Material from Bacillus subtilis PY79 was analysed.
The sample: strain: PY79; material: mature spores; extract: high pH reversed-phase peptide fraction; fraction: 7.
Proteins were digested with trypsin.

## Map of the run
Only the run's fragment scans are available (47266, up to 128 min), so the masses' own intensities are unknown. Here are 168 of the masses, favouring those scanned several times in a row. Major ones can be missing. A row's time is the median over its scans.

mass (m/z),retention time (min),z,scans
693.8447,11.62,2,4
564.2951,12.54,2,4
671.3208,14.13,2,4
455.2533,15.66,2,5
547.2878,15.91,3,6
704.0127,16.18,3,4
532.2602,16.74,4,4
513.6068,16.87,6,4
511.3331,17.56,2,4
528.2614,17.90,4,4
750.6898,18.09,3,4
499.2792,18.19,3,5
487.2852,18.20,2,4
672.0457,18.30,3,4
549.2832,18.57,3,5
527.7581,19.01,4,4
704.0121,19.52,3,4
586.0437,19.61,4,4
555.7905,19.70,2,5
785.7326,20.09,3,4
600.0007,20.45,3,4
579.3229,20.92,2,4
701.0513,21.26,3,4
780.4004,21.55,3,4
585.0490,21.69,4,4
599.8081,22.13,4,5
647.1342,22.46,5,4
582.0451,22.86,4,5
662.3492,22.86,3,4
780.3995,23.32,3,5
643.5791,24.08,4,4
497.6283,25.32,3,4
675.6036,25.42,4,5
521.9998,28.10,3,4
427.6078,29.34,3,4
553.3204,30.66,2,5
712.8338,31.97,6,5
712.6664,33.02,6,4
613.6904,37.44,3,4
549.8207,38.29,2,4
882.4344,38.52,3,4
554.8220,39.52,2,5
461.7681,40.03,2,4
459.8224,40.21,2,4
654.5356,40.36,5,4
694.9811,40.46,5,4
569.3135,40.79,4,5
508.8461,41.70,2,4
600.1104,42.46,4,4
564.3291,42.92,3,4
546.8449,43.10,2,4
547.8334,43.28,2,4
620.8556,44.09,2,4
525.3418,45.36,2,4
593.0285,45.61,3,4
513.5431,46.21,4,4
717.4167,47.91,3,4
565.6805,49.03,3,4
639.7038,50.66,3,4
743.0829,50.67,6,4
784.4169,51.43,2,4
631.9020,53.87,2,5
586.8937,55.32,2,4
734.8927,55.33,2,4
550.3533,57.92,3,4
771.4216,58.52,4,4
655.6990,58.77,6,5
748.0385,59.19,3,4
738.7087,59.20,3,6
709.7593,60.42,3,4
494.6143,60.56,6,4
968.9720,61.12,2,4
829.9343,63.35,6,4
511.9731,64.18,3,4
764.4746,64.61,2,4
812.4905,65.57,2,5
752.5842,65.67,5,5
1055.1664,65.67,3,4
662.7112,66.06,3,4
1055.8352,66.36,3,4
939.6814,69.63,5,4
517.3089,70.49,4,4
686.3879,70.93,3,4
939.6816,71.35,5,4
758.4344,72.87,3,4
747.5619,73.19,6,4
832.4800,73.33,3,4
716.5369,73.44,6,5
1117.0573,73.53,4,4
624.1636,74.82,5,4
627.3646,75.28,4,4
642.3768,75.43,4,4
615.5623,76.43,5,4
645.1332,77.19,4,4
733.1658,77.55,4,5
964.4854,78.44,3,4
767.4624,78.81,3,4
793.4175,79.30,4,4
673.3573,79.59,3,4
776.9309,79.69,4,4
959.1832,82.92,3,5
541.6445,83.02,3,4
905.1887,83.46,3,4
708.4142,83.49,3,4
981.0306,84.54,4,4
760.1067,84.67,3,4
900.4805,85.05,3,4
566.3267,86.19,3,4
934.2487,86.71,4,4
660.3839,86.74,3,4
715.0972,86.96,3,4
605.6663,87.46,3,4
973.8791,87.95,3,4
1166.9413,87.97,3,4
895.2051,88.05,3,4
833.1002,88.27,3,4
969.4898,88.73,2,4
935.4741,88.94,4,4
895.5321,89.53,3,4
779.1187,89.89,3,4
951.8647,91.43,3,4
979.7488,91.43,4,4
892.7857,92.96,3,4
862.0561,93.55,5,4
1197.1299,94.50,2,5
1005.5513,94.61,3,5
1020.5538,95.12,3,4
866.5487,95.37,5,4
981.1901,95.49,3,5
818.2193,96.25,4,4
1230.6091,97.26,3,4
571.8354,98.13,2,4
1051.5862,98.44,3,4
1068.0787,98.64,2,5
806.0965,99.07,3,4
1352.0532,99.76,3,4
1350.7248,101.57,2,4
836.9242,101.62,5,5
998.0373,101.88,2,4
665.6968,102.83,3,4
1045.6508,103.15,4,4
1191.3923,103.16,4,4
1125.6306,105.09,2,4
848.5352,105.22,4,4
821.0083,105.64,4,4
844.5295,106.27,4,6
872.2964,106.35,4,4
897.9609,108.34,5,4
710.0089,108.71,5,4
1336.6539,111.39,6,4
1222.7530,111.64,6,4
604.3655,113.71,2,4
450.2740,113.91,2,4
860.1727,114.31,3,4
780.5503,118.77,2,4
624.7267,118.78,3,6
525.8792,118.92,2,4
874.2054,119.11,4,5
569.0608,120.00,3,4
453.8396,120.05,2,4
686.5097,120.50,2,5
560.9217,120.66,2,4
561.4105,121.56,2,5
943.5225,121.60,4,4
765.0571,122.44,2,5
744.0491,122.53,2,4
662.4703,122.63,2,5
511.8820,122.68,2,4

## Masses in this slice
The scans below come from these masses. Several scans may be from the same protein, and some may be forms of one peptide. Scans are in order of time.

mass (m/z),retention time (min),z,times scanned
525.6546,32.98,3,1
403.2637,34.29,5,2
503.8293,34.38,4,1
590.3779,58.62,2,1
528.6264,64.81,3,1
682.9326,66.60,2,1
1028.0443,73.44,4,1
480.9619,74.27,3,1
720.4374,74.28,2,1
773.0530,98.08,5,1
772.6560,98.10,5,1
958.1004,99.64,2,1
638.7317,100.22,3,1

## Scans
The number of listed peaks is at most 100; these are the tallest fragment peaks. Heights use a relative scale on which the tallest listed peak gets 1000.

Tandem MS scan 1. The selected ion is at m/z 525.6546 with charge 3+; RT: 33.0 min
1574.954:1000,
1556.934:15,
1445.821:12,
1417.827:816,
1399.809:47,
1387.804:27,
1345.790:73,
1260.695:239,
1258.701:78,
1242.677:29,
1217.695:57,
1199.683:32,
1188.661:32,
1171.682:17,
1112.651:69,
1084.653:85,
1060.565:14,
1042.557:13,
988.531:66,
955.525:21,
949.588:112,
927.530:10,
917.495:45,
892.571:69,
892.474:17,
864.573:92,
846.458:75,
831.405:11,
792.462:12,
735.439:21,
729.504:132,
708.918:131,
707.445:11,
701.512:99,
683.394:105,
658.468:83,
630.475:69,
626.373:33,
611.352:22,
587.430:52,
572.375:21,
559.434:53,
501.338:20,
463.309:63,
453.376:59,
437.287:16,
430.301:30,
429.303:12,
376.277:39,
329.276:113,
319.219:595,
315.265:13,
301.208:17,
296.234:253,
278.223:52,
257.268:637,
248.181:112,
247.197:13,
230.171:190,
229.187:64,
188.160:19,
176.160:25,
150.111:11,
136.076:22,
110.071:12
Fragment matches:
376.277,y_1
463.309,y_2
626.373,y_3
683.394,y_4
846.458,y_5
917.495,y_6
988.531,y_7
587.430,b_1
658.468,b_2
729.504,b_3
892.571,b_4
949.588,b_5
1112.651,b_6
1199.683,b_7
559.434,a_1
630.475,a_2
701.512,a_3
864.573,a_4
1084.653,a_6
1574.954,p
136.076,immonium Y
230.171,whole tag
Best candidate: (tmt)-K(tmt)AAYGYSK(tmt) (99%)

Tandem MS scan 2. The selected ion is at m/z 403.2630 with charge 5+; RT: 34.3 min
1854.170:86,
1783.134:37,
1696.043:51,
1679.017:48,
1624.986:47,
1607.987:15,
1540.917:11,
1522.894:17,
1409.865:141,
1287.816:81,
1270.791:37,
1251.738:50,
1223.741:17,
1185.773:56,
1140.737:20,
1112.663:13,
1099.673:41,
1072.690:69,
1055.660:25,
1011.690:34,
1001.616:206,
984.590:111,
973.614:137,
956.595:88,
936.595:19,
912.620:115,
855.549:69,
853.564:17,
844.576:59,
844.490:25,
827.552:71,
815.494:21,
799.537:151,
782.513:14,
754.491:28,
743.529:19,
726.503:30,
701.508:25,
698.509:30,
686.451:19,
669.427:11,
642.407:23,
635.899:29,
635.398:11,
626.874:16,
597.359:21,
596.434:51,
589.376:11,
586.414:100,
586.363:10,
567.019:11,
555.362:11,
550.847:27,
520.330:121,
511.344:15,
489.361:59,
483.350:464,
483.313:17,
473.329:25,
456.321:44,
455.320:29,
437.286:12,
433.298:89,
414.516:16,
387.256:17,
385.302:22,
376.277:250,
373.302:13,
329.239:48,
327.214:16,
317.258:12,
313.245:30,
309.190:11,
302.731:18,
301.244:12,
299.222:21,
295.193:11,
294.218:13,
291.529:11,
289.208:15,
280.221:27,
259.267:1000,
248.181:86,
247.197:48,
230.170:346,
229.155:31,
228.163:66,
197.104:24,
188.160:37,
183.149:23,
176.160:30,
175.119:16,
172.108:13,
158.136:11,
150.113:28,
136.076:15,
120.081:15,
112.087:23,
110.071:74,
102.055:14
Fragment matches:
376.277,y_1
489.361,y_2
586.414,y_3
799.537,y_5
912.620,y_6
1011.690,y_7
1140.737,y_8
635.398,y_9^2
294.218,b_1^2
743.529,b_2
291.529,b_3^3
1001.616,b_4
550.847,b_5^2
1270.791,b_7
635.899,b_7^2
782.513,y_5-NH3
626.874,y_9-NH3^2
726.503,b_2-NH3
855.549,b_3-NH3
984.590,b_4-NH3
1409.865,b_8-NH3
844.576,a_3
327.214,internal-IGR
102.055,immonium E
112.087,immonium R-NH3
230.170,whole tag
Best candidate: (tmt)-K(tmt)REEVIGRPIK(tmt) (99%)

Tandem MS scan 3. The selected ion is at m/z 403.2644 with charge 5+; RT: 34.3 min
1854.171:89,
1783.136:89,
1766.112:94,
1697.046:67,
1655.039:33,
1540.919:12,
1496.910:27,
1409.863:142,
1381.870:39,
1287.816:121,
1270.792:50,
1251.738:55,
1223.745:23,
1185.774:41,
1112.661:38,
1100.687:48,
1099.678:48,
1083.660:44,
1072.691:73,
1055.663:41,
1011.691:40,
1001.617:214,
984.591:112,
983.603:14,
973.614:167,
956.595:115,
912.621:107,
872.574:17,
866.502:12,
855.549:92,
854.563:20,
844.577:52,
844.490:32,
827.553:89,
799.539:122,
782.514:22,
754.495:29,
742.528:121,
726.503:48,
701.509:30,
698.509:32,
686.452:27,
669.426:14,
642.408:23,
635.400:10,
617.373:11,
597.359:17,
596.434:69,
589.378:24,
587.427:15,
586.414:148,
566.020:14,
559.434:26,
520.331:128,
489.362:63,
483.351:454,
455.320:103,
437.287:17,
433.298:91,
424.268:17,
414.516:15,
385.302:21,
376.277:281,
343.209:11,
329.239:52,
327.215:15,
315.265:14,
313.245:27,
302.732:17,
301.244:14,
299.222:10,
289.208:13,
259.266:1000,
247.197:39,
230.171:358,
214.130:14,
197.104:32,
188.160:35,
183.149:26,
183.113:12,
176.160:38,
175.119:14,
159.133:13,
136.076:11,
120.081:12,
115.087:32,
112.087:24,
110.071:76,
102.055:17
The same precursor as scan 2 and at about the same time. Recurring here: scan 2's b_4, b_7, y_1, y_2, y_3, y_5, y_6 and y_7.
Fragment matches:
376.277,y_1
489.362,y_2
586.414,y_3
799.539,y_5
912.621,y_6
1011.691,y_7
587.427,b_1
872.574,b_3
1001.617,b_4
1100.687,b_5
1270.792,b_7
424.268,b_7^3
782.514,y_5-NH3
726.503,b_2-NH3
854.563,b_3-H2O
855.549,b_3-NH3
983.603,b_4-H2O
984.591,b_4-NH3
1083.660,b_5-NH3
1409.863,b_8-NH3
559.434,a_1
844.577,a_3
1072.691,a_5
327.215,internal-IGR
102.055,immonium E
112.087,immonium R-NH3
230.171,whole tag
Best candidate: (tmt)-K(tmt)REEVIGRPIK(tmt) (99%)

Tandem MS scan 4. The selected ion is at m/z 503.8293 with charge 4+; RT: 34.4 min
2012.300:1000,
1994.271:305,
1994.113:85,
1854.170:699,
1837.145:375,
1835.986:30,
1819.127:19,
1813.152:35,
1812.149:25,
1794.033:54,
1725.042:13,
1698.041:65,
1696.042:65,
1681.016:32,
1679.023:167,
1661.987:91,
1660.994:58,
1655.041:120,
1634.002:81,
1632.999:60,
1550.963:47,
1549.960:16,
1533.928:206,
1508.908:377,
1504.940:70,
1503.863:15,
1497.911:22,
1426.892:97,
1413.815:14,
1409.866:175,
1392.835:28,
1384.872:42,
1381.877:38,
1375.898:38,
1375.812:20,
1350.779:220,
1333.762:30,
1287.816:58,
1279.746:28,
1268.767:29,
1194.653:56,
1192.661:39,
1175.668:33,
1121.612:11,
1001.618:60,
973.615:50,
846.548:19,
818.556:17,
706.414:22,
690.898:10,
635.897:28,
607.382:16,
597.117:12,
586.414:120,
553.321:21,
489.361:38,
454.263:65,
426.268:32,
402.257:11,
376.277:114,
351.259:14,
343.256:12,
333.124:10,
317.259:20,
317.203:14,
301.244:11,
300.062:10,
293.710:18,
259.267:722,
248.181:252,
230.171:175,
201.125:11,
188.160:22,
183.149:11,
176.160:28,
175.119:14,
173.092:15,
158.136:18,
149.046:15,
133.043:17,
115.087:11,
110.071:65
The same neutral mass as scan 3, at another charge and at about the same time. The peaks in common include that scan's b_4, y_1, y_2 and y_3.
Fragment matches:
376.277,y_1
489.361,y_2
586.414,y_3
293.710,y_3^2
1001.618,b_4
635.897,b_7^2
1426.892,b_8
1409.866,b_8-NH3
2012.300,p
230.171,whole tag
Best candidate: (tmt)-K(tmt)REEVIGRPIK(tmt) (90%)

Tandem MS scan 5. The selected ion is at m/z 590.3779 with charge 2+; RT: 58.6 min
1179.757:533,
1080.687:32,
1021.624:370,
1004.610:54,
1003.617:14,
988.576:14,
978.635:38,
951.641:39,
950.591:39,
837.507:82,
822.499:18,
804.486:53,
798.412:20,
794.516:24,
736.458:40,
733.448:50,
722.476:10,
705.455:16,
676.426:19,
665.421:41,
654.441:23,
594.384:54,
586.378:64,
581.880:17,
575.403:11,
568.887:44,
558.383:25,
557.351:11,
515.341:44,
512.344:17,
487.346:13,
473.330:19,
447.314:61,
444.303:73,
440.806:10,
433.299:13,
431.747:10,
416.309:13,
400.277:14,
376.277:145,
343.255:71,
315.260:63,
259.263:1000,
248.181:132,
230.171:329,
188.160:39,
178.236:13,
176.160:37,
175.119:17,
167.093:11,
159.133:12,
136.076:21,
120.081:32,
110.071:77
Fragment matches:
376.277,y_1
447.314,y_2
594.384,y_3
665.421,y_4
736.458,y_5
837.507,y_6
343.255,b_1
444.303,b_2
515.341,b_3
586.378,b_4
733.448,b_5
804.486,b_6
315.260,a_1
416.309,a_2
487.346,a_3
558.383,a_4
705.455,a_5
1179.757,p
120.081,immonium F
230.171,whole tag
Best candidate: (tmt)-LTAAFAK(tmt) (99%)

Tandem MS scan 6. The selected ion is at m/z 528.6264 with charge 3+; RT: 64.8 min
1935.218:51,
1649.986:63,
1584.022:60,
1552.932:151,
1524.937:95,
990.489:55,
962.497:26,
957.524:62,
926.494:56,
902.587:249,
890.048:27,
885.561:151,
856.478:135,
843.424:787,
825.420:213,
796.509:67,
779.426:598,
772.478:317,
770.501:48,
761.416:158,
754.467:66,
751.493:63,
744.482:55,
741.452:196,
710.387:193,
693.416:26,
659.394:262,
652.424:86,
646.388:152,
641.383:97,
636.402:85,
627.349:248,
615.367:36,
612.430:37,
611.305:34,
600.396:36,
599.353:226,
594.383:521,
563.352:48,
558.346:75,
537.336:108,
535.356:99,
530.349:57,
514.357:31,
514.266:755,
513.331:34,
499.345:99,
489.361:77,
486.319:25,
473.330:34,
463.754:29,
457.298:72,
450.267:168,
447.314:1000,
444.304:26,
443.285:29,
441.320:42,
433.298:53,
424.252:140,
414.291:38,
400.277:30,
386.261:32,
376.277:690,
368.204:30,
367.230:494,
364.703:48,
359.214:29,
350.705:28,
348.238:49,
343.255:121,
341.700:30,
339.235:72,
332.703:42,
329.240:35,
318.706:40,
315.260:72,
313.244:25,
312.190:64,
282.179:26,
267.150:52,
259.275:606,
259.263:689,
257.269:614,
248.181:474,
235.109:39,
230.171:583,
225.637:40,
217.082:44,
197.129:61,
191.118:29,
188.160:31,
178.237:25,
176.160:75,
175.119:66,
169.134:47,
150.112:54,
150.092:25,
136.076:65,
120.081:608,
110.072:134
Fragment matches:
376.277,y_1
447.314,y_2
594.383,y_3
741.452,y_4
856.478,y_5
957.524,y_6
367.230,b_1
514.266,b_2
627.349,b_3
364.703,b_4^2
843.424,b_5
990.489,b_6
450.267,b_2-CH4SO
563.352,b_3-CH4SO
710.387,b_4-H2O
779.426,b_5-CH4SO
825.420,b_5-H2O
926.494,b_6-CH4SO
339.235,a_1
599.353,a_3
962.497,a_6
217.082,internal-TD
110.072,immonium H
120.081,immonium F
230.171,whole tag
Best candidate: (tmt)-HM(ox)LTDFFAK(tmt) (99%)
Further peaks fit a co-eluting peptide: (tmt)-GHIVPVVYLK(tmt) [z=3] - b_2 424.252, y_2 489.361, b_3 537.336, b_4 636.402, y_3 652.424, y_4 751.493

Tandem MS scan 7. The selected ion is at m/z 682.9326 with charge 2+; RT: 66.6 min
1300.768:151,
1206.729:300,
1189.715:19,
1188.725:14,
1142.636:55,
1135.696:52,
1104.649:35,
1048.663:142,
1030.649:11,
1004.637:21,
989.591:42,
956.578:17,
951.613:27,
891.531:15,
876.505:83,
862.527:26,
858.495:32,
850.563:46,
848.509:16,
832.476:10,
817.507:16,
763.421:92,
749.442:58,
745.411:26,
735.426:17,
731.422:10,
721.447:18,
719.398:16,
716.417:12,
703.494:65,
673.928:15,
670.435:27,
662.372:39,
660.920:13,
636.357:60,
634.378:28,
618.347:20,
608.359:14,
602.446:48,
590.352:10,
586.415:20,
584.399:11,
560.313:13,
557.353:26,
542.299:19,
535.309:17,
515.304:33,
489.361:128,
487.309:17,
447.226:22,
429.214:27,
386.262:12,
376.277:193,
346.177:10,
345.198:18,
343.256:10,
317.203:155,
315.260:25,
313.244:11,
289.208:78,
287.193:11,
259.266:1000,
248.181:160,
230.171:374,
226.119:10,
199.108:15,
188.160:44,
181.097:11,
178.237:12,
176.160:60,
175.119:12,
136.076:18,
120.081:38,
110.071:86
Fragment matches:
376.277,y_1
489.361,y_2
602.446,y_3
703.494,y_4
850.563,y_5
951.613,y_6
1048.663,y_7
317.203,b_1
515.304,b_3
662.372,b_4
763.421,b_5
876.505,b_6
989.591,b_7
1030.649,y_7-H2O
745.411,b_5-H2O
858.495,b_6-H2O
289.208,a_1
386.262,a_2
487.309,a_3
634.378,a_4
735.426,a_5
848.509,a_6
673.928,p-H2O^2
346.177,internal-PTF
447.226,internal-PTFT
560.313,internal-PTFTI
120.081,immonium F
230.171,whole tag
Best candidate: (tmt)-SPTFTIIK(tmt) (99%)

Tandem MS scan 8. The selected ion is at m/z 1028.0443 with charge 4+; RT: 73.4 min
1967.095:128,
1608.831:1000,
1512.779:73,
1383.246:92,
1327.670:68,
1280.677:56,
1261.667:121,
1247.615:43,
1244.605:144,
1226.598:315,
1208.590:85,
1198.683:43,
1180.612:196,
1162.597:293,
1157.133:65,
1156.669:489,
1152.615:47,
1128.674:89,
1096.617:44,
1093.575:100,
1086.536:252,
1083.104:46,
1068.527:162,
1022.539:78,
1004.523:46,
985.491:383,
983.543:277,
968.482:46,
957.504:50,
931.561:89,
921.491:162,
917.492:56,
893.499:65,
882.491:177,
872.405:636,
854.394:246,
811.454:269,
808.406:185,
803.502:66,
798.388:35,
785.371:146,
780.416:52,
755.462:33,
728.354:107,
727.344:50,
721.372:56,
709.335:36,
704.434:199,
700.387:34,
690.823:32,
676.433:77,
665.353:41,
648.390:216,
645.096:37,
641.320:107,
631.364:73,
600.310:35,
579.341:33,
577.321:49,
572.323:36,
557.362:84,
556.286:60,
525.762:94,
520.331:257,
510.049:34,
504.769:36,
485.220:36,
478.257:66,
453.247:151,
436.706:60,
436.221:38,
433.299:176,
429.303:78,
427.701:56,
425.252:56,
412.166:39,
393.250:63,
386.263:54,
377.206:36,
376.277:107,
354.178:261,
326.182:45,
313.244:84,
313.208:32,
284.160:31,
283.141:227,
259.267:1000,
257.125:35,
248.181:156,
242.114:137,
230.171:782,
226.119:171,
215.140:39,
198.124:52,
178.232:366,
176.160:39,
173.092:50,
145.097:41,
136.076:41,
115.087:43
Fragment matches:
376.277,y_1
433.299,y_2
520.331,y_3
648.390,y_4
811.454,y_5
882.491,y_6
983.543,y_7
1096.617,y_8
1608.831,y_13
1083.104,y_16^2
377.206,b_1
478.257,b_2
641.320,b_3
728.354,b_4
785.371,b_5
872.405,b_6
985.491,b_7
1086.536,b_8
1244.605,b_10
631.364,y_4-NH3
577.321,b_3-CH4SO
721.372,b_5-CH4SO
808.406,b_6-CH4SO
854.394,b_6-H2O
921.491,b_7-CH4SO
1022.539,b_8-CH4SO
1068.527,b_8-H2O
1093.575,b_9-CH4SO
1180.612,b_10-CH4SO
1226.598,b_10-H2O
145.097,internal-TA-CO
173.092,internal-TA
198.124,internal-PQ-CO
215.140,internal-LT
226.119,internal-PQ
257.125,internal-QGA
283.141,internal-PQG
284.160,internal-SVP
354.178,internal-PQGA
412.166,internal-PPGC(cam)
429.303,internal-AK(tmt)
453.247,internal-PQGAV
557.362,internal-QAK(tmt)
704.434,internal-FQAK(tmt)
136.076,immonium Y
230.171,whole tag
Best candidate: (tmt)-M(ox)TYSGSLTASVPQGAVFQAK(tmt)PPGC(cam)TITAYQSGK(tmt) via the M+2 peak (85%); (tmt)-M(ox)TYSGSLTASVPQ(deam)GAVFQAK(tmt)PPGC(cam)TITAYQSGK(tmt) via the M+1 peak (10%); (tmt)-M(ox)TYSGSLTASVPQGAVFQ(deam)AK(tmt)PPGC(cam)TITAYQSGK(tmt) via the M+1 peak (5%)

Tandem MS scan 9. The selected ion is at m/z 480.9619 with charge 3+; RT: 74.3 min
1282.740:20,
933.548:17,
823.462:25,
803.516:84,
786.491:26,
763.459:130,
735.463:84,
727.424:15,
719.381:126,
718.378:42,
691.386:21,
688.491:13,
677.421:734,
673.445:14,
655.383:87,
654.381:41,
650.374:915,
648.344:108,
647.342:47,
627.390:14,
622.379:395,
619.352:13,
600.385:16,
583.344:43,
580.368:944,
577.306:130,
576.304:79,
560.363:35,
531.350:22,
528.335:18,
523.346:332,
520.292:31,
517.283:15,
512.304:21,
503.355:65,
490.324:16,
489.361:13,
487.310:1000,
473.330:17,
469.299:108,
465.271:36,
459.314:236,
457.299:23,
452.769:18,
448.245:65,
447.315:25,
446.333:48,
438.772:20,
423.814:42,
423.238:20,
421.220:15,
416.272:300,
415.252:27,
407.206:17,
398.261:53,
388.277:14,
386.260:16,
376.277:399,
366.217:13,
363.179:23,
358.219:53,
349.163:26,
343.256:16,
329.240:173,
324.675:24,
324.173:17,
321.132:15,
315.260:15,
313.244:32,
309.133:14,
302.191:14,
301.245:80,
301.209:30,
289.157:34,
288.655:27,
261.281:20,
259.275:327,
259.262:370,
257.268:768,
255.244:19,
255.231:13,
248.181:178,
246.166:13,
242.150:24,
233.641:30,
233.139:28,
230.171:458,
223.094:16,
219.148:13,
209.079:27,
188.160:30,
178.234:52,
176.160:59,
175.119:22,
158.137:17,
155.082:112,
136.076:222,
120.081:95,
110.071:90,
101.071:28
Fragment matches:
376.277,y_1
523.346,y_2
580.368,y_3
677.421,y_4
329.240,b_1
416.272,b_2
487.310,b_3
650.374,b_4
763.459,b_5
398.261,b_2-H2O
469.299,b_3-H2O
301.245,a_1
388.277,a_2
459.314,a_3
622.379,a_4
735.463,a_5
155.082,internal-PG
120.081,immonium F
136.076,immonium Y
230.171,whole tag
Best candidate: (tmt)-VSAYLPGFK(tmt) via the M+1 peak (99%)

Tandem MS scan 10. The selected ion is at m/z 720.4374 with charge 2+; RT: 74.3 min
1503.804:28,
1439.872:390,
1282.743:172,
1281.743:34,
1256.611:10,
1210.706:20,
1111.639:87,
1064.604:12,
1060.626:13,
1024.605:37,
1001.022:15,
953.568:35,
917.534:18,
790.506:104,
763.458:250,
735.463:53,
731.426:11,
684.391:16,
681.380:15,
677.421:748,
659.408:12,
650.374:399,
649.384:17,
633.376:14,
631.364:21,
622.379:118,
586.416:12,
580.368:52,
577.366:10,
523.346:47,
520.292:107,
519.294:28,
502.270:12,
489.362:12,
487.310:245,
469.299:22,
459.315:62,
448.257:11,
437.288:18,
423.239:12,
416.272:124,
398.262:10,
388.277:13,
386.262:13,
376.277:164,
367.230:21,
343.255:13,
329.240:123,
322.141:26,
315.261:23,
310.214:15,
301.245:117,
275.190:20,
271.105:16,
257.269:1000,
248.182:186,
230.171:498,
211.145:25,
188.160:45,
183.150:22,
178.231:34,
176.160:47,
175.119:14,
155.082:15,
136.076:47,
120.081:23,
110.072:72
Fragment matches:
376.277,y_1
523.346,y_2
580.368,y_3
677.421,y_4
790.506,y_5
953.568,y_6
1024.605,y_7
1111.639,y_8
329.240,b_1
416.272,b_2
487.310,b_3
650.374,b_4
763.458,b_5
917.534,b_7
1064.604,b_8
659.408,y_4-H2O
398.262,b_2-H2O
469.299,b_3-H2O
301.245,a_1
388.277,a_2
459.315,a_3
622.379,a_4
735.463,a_5
1439.872,p
155.082,internal-PG
183.150,internal-LP-CO
211.145,internal-LP
322.141,internal-SAY
120.081,immonium F
136.076,immonium Y
230.171,whole tag
Best candidate: (tmt)-VSAYLPGFK(tmt) (99%)

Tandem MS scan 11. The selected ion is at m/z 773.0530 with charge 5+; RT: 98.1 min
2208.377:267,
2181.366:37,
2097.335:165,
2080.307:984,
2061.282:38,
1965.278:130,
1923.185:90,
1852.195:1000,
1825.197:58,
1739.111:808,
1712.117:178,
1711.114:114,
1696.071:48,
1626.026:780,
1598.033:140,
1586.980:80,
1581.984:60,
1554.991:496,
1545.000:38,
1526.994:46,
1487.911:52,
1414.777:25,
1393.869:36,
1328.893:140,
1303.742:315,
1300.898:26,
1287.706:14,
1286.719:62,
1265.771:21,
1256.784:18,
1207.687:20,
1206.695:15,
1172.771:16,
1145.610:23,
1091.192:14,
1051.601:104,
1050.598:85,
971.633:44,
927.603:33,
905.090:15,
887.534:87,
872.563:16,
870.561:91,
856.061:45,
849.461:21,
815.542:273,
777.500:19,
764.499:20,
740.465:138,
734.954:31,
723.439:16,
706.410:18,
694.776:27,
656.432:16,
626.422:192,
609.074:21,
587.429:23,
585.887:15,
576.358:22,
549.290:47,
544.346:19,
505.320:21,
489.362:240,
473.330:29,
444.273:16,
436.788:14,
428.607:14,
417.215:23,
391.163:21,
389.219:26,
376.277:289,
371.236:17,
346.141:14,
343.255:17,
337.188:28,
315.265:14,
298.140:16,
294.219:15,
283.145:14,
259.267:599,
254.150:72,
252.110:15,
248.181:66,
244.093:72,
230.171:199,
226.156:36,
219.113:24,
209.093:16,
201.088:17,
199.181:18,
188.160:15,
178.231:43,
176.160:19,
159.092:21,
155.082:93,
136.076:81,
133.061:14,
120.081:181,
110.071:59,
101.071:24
Fragment matches:
376.277,y_1
489.362,y_2
626.422,y_3
740.465,y_4
887.534,y_5
444.273,y_5^2
1050.598,y_6
1206.695,y_8
1303.742,y_9
587.429,b_1
294.219,b_1^2
815.542,b_3
872.563,b_4
436.788,b_4^2
971.633,b_5
1328.893,b_6
1554.991,b_8
1626.026,b_9
1739.111,b_10
1852.195,b_11
1965.278,b_12
2080.307,b_13
2208.377,b_14
723.439,y_4-NH3
1286.719,y_9-NH3
1414.777,y_10-H2O
656.432,b_6-NH3^2
1300.898,a_6
1526.994,a_8
1598.033,a_9
1711.114,a_10
155.082,internal-PG
201.088,internal-EA
219.113,internal-FA
244.093,internal-DQ
252.110,internal-NH
254.150,internal-PGV
298.140,internal-PEA
391.163,internal-DQF
417.215,internal-PGVY
101.071,immonium Q
110.071,immonium H
120.081,immonium F
136.076,immonium Y
230.171,whole tag
1051.601,y_6 iso1
1712.117,a_10 iso1
Best candidate: (tmt)-K(tmt)LDGVK(tmt)PEAILIDQFAEPGVYFNHLK(tmt) via the M+3 peak (98%)

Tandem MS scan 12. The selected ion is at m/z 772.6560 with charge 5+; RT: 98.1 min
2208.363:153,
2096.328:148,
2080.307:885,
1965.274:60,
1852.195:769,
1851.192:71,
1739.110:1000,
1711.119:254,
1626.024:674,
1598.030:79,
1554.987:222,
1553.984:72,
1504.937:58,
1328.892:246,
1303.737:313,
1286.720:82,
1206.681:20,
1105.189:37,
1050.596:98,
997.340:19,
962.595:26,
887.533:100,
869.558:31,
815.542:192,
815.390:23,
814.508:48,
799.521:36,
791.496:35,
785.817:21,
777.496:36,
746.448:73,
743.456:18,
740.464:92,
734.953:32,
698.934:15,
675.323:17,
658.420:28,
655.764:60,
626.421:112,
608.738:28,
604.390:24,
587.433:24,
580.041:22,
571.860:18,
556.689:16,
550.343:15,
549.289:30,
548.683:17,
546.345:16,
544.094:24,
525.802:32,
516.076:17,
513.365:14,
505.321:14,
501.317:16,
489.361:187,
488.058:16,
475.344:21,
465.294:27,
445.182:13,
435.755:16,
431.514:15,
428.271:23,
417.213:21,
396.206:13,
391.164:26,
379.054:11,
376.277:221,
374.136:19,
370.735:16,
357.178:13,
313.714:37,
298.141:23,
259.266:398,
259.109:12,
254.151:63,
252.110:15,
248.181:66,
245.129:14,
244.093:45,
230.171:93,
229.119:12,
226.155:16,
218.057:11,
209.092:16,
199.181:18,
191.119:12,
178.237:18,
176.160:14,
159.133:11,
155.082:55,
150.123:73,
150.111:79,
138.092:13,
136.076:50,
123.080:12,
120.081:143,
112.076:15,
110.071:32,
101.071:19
Fragment matches:
376.277,y_1
489.361,y_2
626.421,y_3
313.714,y_3^2
740.464,y_4
370.735,y_4^2
887.533,y_5
1050.596,y_6
525.802,y_6^2
1206.681,y_8
1303.737,y_9
587.433,b_1
815.542,b_3
1328.892,b_6
1554.987,b_8
1626.024,b_9
1739.110,b_10
1852.195,b_11
1965.274,b_12
655.764,b_12^3
2080.307,b_13
2208.363,b_14
785.817,b_15^3
435.755,y_5-NH3^2
1286.720,y_9-NH3
428.271,b_4-NH3^2
1598.030,a_9
1711.119,a_10
155.082,internal-PG
229.119,internal-LD
244.093,internal-DQ
252.110,internal-NH
254.151,internal-PGV
298.141,internal-PEA
357.178,internal-IDQ
391.164,internal-DQF
417.213,internal-PGVY
101.071,immonium Q
110.071,immonium H
120.081,immonium F
136.076,immonium Y
230.171,whole tag
Best candidate: (tmt)-K(tmt)LDGVK(tmt)PEAILIDQFAEPGVYFNHLK(tmt) via the M+1 peak (98%)

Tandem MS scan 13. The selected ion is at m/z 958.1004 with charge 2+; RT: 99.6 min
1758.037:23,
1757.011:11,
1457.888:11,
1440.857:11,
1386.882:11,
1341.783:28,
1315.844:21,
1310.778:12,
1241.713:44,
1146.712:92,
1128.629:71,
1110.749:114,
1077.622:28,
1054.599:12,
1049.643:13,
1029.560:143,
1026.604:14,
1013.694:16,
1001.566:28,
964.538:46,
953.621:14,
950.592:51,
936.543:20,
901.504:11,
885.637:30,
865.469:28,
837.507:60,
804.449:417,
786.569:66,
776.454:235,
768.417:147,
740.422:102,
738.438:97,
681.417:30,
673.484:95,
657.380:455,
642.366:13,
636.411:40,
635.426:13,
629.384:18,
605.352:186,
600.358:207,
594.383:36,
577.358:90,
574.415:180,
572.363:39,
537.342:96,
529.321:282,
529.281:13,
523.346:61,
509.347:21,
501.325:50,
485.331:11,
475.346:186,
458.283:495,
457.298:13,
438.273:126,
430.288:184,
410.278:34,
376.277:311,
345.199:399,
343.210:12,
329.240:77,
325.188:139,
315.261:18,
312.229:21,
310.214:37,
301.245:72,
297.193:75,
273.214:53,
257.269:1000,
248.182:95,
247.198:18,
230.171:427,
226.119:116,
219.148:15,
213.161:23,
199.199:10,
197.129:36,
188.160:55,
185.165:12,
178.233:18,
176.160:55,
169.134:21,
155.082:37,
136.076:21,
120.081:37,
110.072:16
Fragment matches:
376.277,y_1
475.346,y_2
574.415,y_3
673.484,y_4
786.569,y_5
885.637,y_6
1013.694,y_8
1110.749,y_9
345.199,b_1
458.283,b_2
529.321,b_3
600.358,b_4
657.380,b_5
804.449,b_6
901.504,b_7
1029.560,b_9
1128.629,b_10
1241.713,b_11
430.288,a_2
501.325,a_3
572.363,a_4
629.384,a_5
776.454,a_6
1001.566,a_9
155.082,internal-PG
185.165,internal-VL-CO
213.161,internal-VL
226.119,internal-PGA
312.229,internal-VLV
325.188,internal-PGAV
438.273,internal-PGAVL
537.342,internal-PGAVLV
120.081,immonium F
230.171,whole tag
Best candidate: (tmt)-DIAAGFPGAVLVVVK(tmt) via the M+1 peak (99%)

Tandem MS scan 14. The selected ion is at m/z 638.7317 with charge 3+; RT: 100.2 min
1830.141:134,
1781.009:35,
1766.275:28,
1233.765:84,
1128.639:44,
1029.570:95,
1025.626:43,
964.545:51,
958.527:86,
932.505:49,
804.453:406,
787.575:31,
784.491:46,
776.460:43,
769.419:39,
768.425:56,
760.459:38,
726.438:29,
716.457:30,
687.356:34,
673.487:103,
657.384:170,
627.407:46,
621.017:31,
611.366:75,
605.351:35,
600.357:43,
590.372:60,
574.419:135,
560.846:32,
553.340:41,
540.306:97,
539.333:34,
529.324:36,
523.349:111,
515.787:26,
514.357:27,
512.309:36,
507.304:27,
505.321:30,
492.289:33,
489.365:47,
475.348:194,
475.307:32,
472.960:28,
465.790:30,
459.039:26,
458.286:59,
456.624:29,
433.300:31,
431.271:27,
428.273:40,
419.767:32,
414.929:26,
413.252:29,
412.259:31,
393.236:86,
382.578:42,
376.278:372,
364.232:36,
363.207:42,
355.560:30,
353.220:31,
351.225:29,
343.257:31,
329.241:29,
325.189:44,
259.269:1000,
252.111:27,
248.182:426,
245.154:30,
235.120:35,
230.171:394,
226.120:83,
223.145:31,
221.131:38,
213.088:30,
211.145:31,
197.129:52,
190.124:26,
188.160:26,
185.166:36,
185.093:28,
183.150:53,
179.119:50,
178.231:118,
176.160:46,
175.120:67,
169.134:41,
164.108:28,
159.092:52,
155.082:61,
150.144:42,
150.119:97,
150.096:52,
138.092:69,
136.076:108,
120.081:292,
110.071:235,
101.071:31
Fragment matches:
376.278,y_1
475.348,y_2
574.419,y_3
673.487,y_4
458.286,b_2
529.324,b_3
600.357,b_4
657.384,b_5
804.453,b_6
958.527,b_8
1029.570,b_9
1128.639,b_10
776.460,a_6
226.120,internal-PGA
325.189,internal-PGAV
120.081,immonium F
230.171,whole tag
Best candidate: (tmt)-DIAAGFPGAVLVVVK(tmt) (98%)

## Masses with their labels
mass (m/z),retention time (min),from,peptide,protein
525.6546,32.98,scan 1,(tmt)-K(tmt)AAYGYSK(tmt),amiE
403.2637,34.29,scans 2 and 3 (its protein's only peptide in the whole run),(tmt)-K(tmt)REEVIGRPIK(tmt),yqiR (rests on one peptide)
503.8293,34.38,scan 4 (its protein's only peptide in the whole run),(tmt)-K(tmt)REEVIGRPIK(tmt),yqiR (rests on one peptide)
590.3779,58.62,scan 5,(tmt)-LTAAFAK(tmt),tsaE
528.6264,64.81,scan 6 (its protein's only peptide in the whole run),(tmt)-HM(ox)LTDFFAK(tmt),ydhI (rests on one peptide)
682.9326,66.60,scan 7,(tmt)-SPTFTIIK(tmt),tsaE
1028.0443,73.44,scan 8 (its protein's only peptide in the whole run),(tmt)-M(ox)TYSGSLTASVPQGAVFQAK(tmt)PPGC(cam)TITAYQSGK(tmt) via the M+2 peak,rnhC (rests on one peptide)
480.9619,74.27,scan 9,(tmt)-VSAYLPGFK(tmt) via the M+1 peak,amiE
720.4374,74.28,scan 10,(tmt)-VSAYLPGFK(tmt),amiE
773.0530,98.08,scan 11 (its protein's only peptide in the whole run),(tmt)-K(tmt)LDGVK(tmt)PEAILIDQFAEPGVYFNHLK(tmt) via the M+3 peak,rnhC (rests on one peptide)
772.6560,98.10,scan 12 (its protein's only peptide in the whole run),(tmt)-K(tmt)LDGVK(tmt)PEAILIDQFAEPGVYFNHLK(tmt) via the M+1 peak,rnhC (rests on one peptide)
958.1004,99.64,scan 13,(tmt)-DIAAGFPGAVLVVVK(tmt) via the M+1 peak,amiE
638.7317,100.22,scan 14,(tmt)-DIAAGFPGAVLVVVK(tmt),amiE

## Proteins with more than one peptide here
- Scans 1, 9, 10, 13 and 14: 3 peptides of N-acetylmuramyl-L-alanine amidase (amiE, O05213). These scans cover residues 59-73, 80-87 and 137-145 of its 441 residues.
- Scans 5 and 7: 2 peptides of tRNA threonylcarbamoyladenosine biosynthesis protein TsaE (tsaE, O05515). These scans cover residues 20-26 and 60-67 of its 158 residues.
- Scans 8, 11 and 12: 2 peptides of Ribonuclease HIII (rnhC, P94541). These scans cover residues 18-50 and 193-218 of its 313 residues.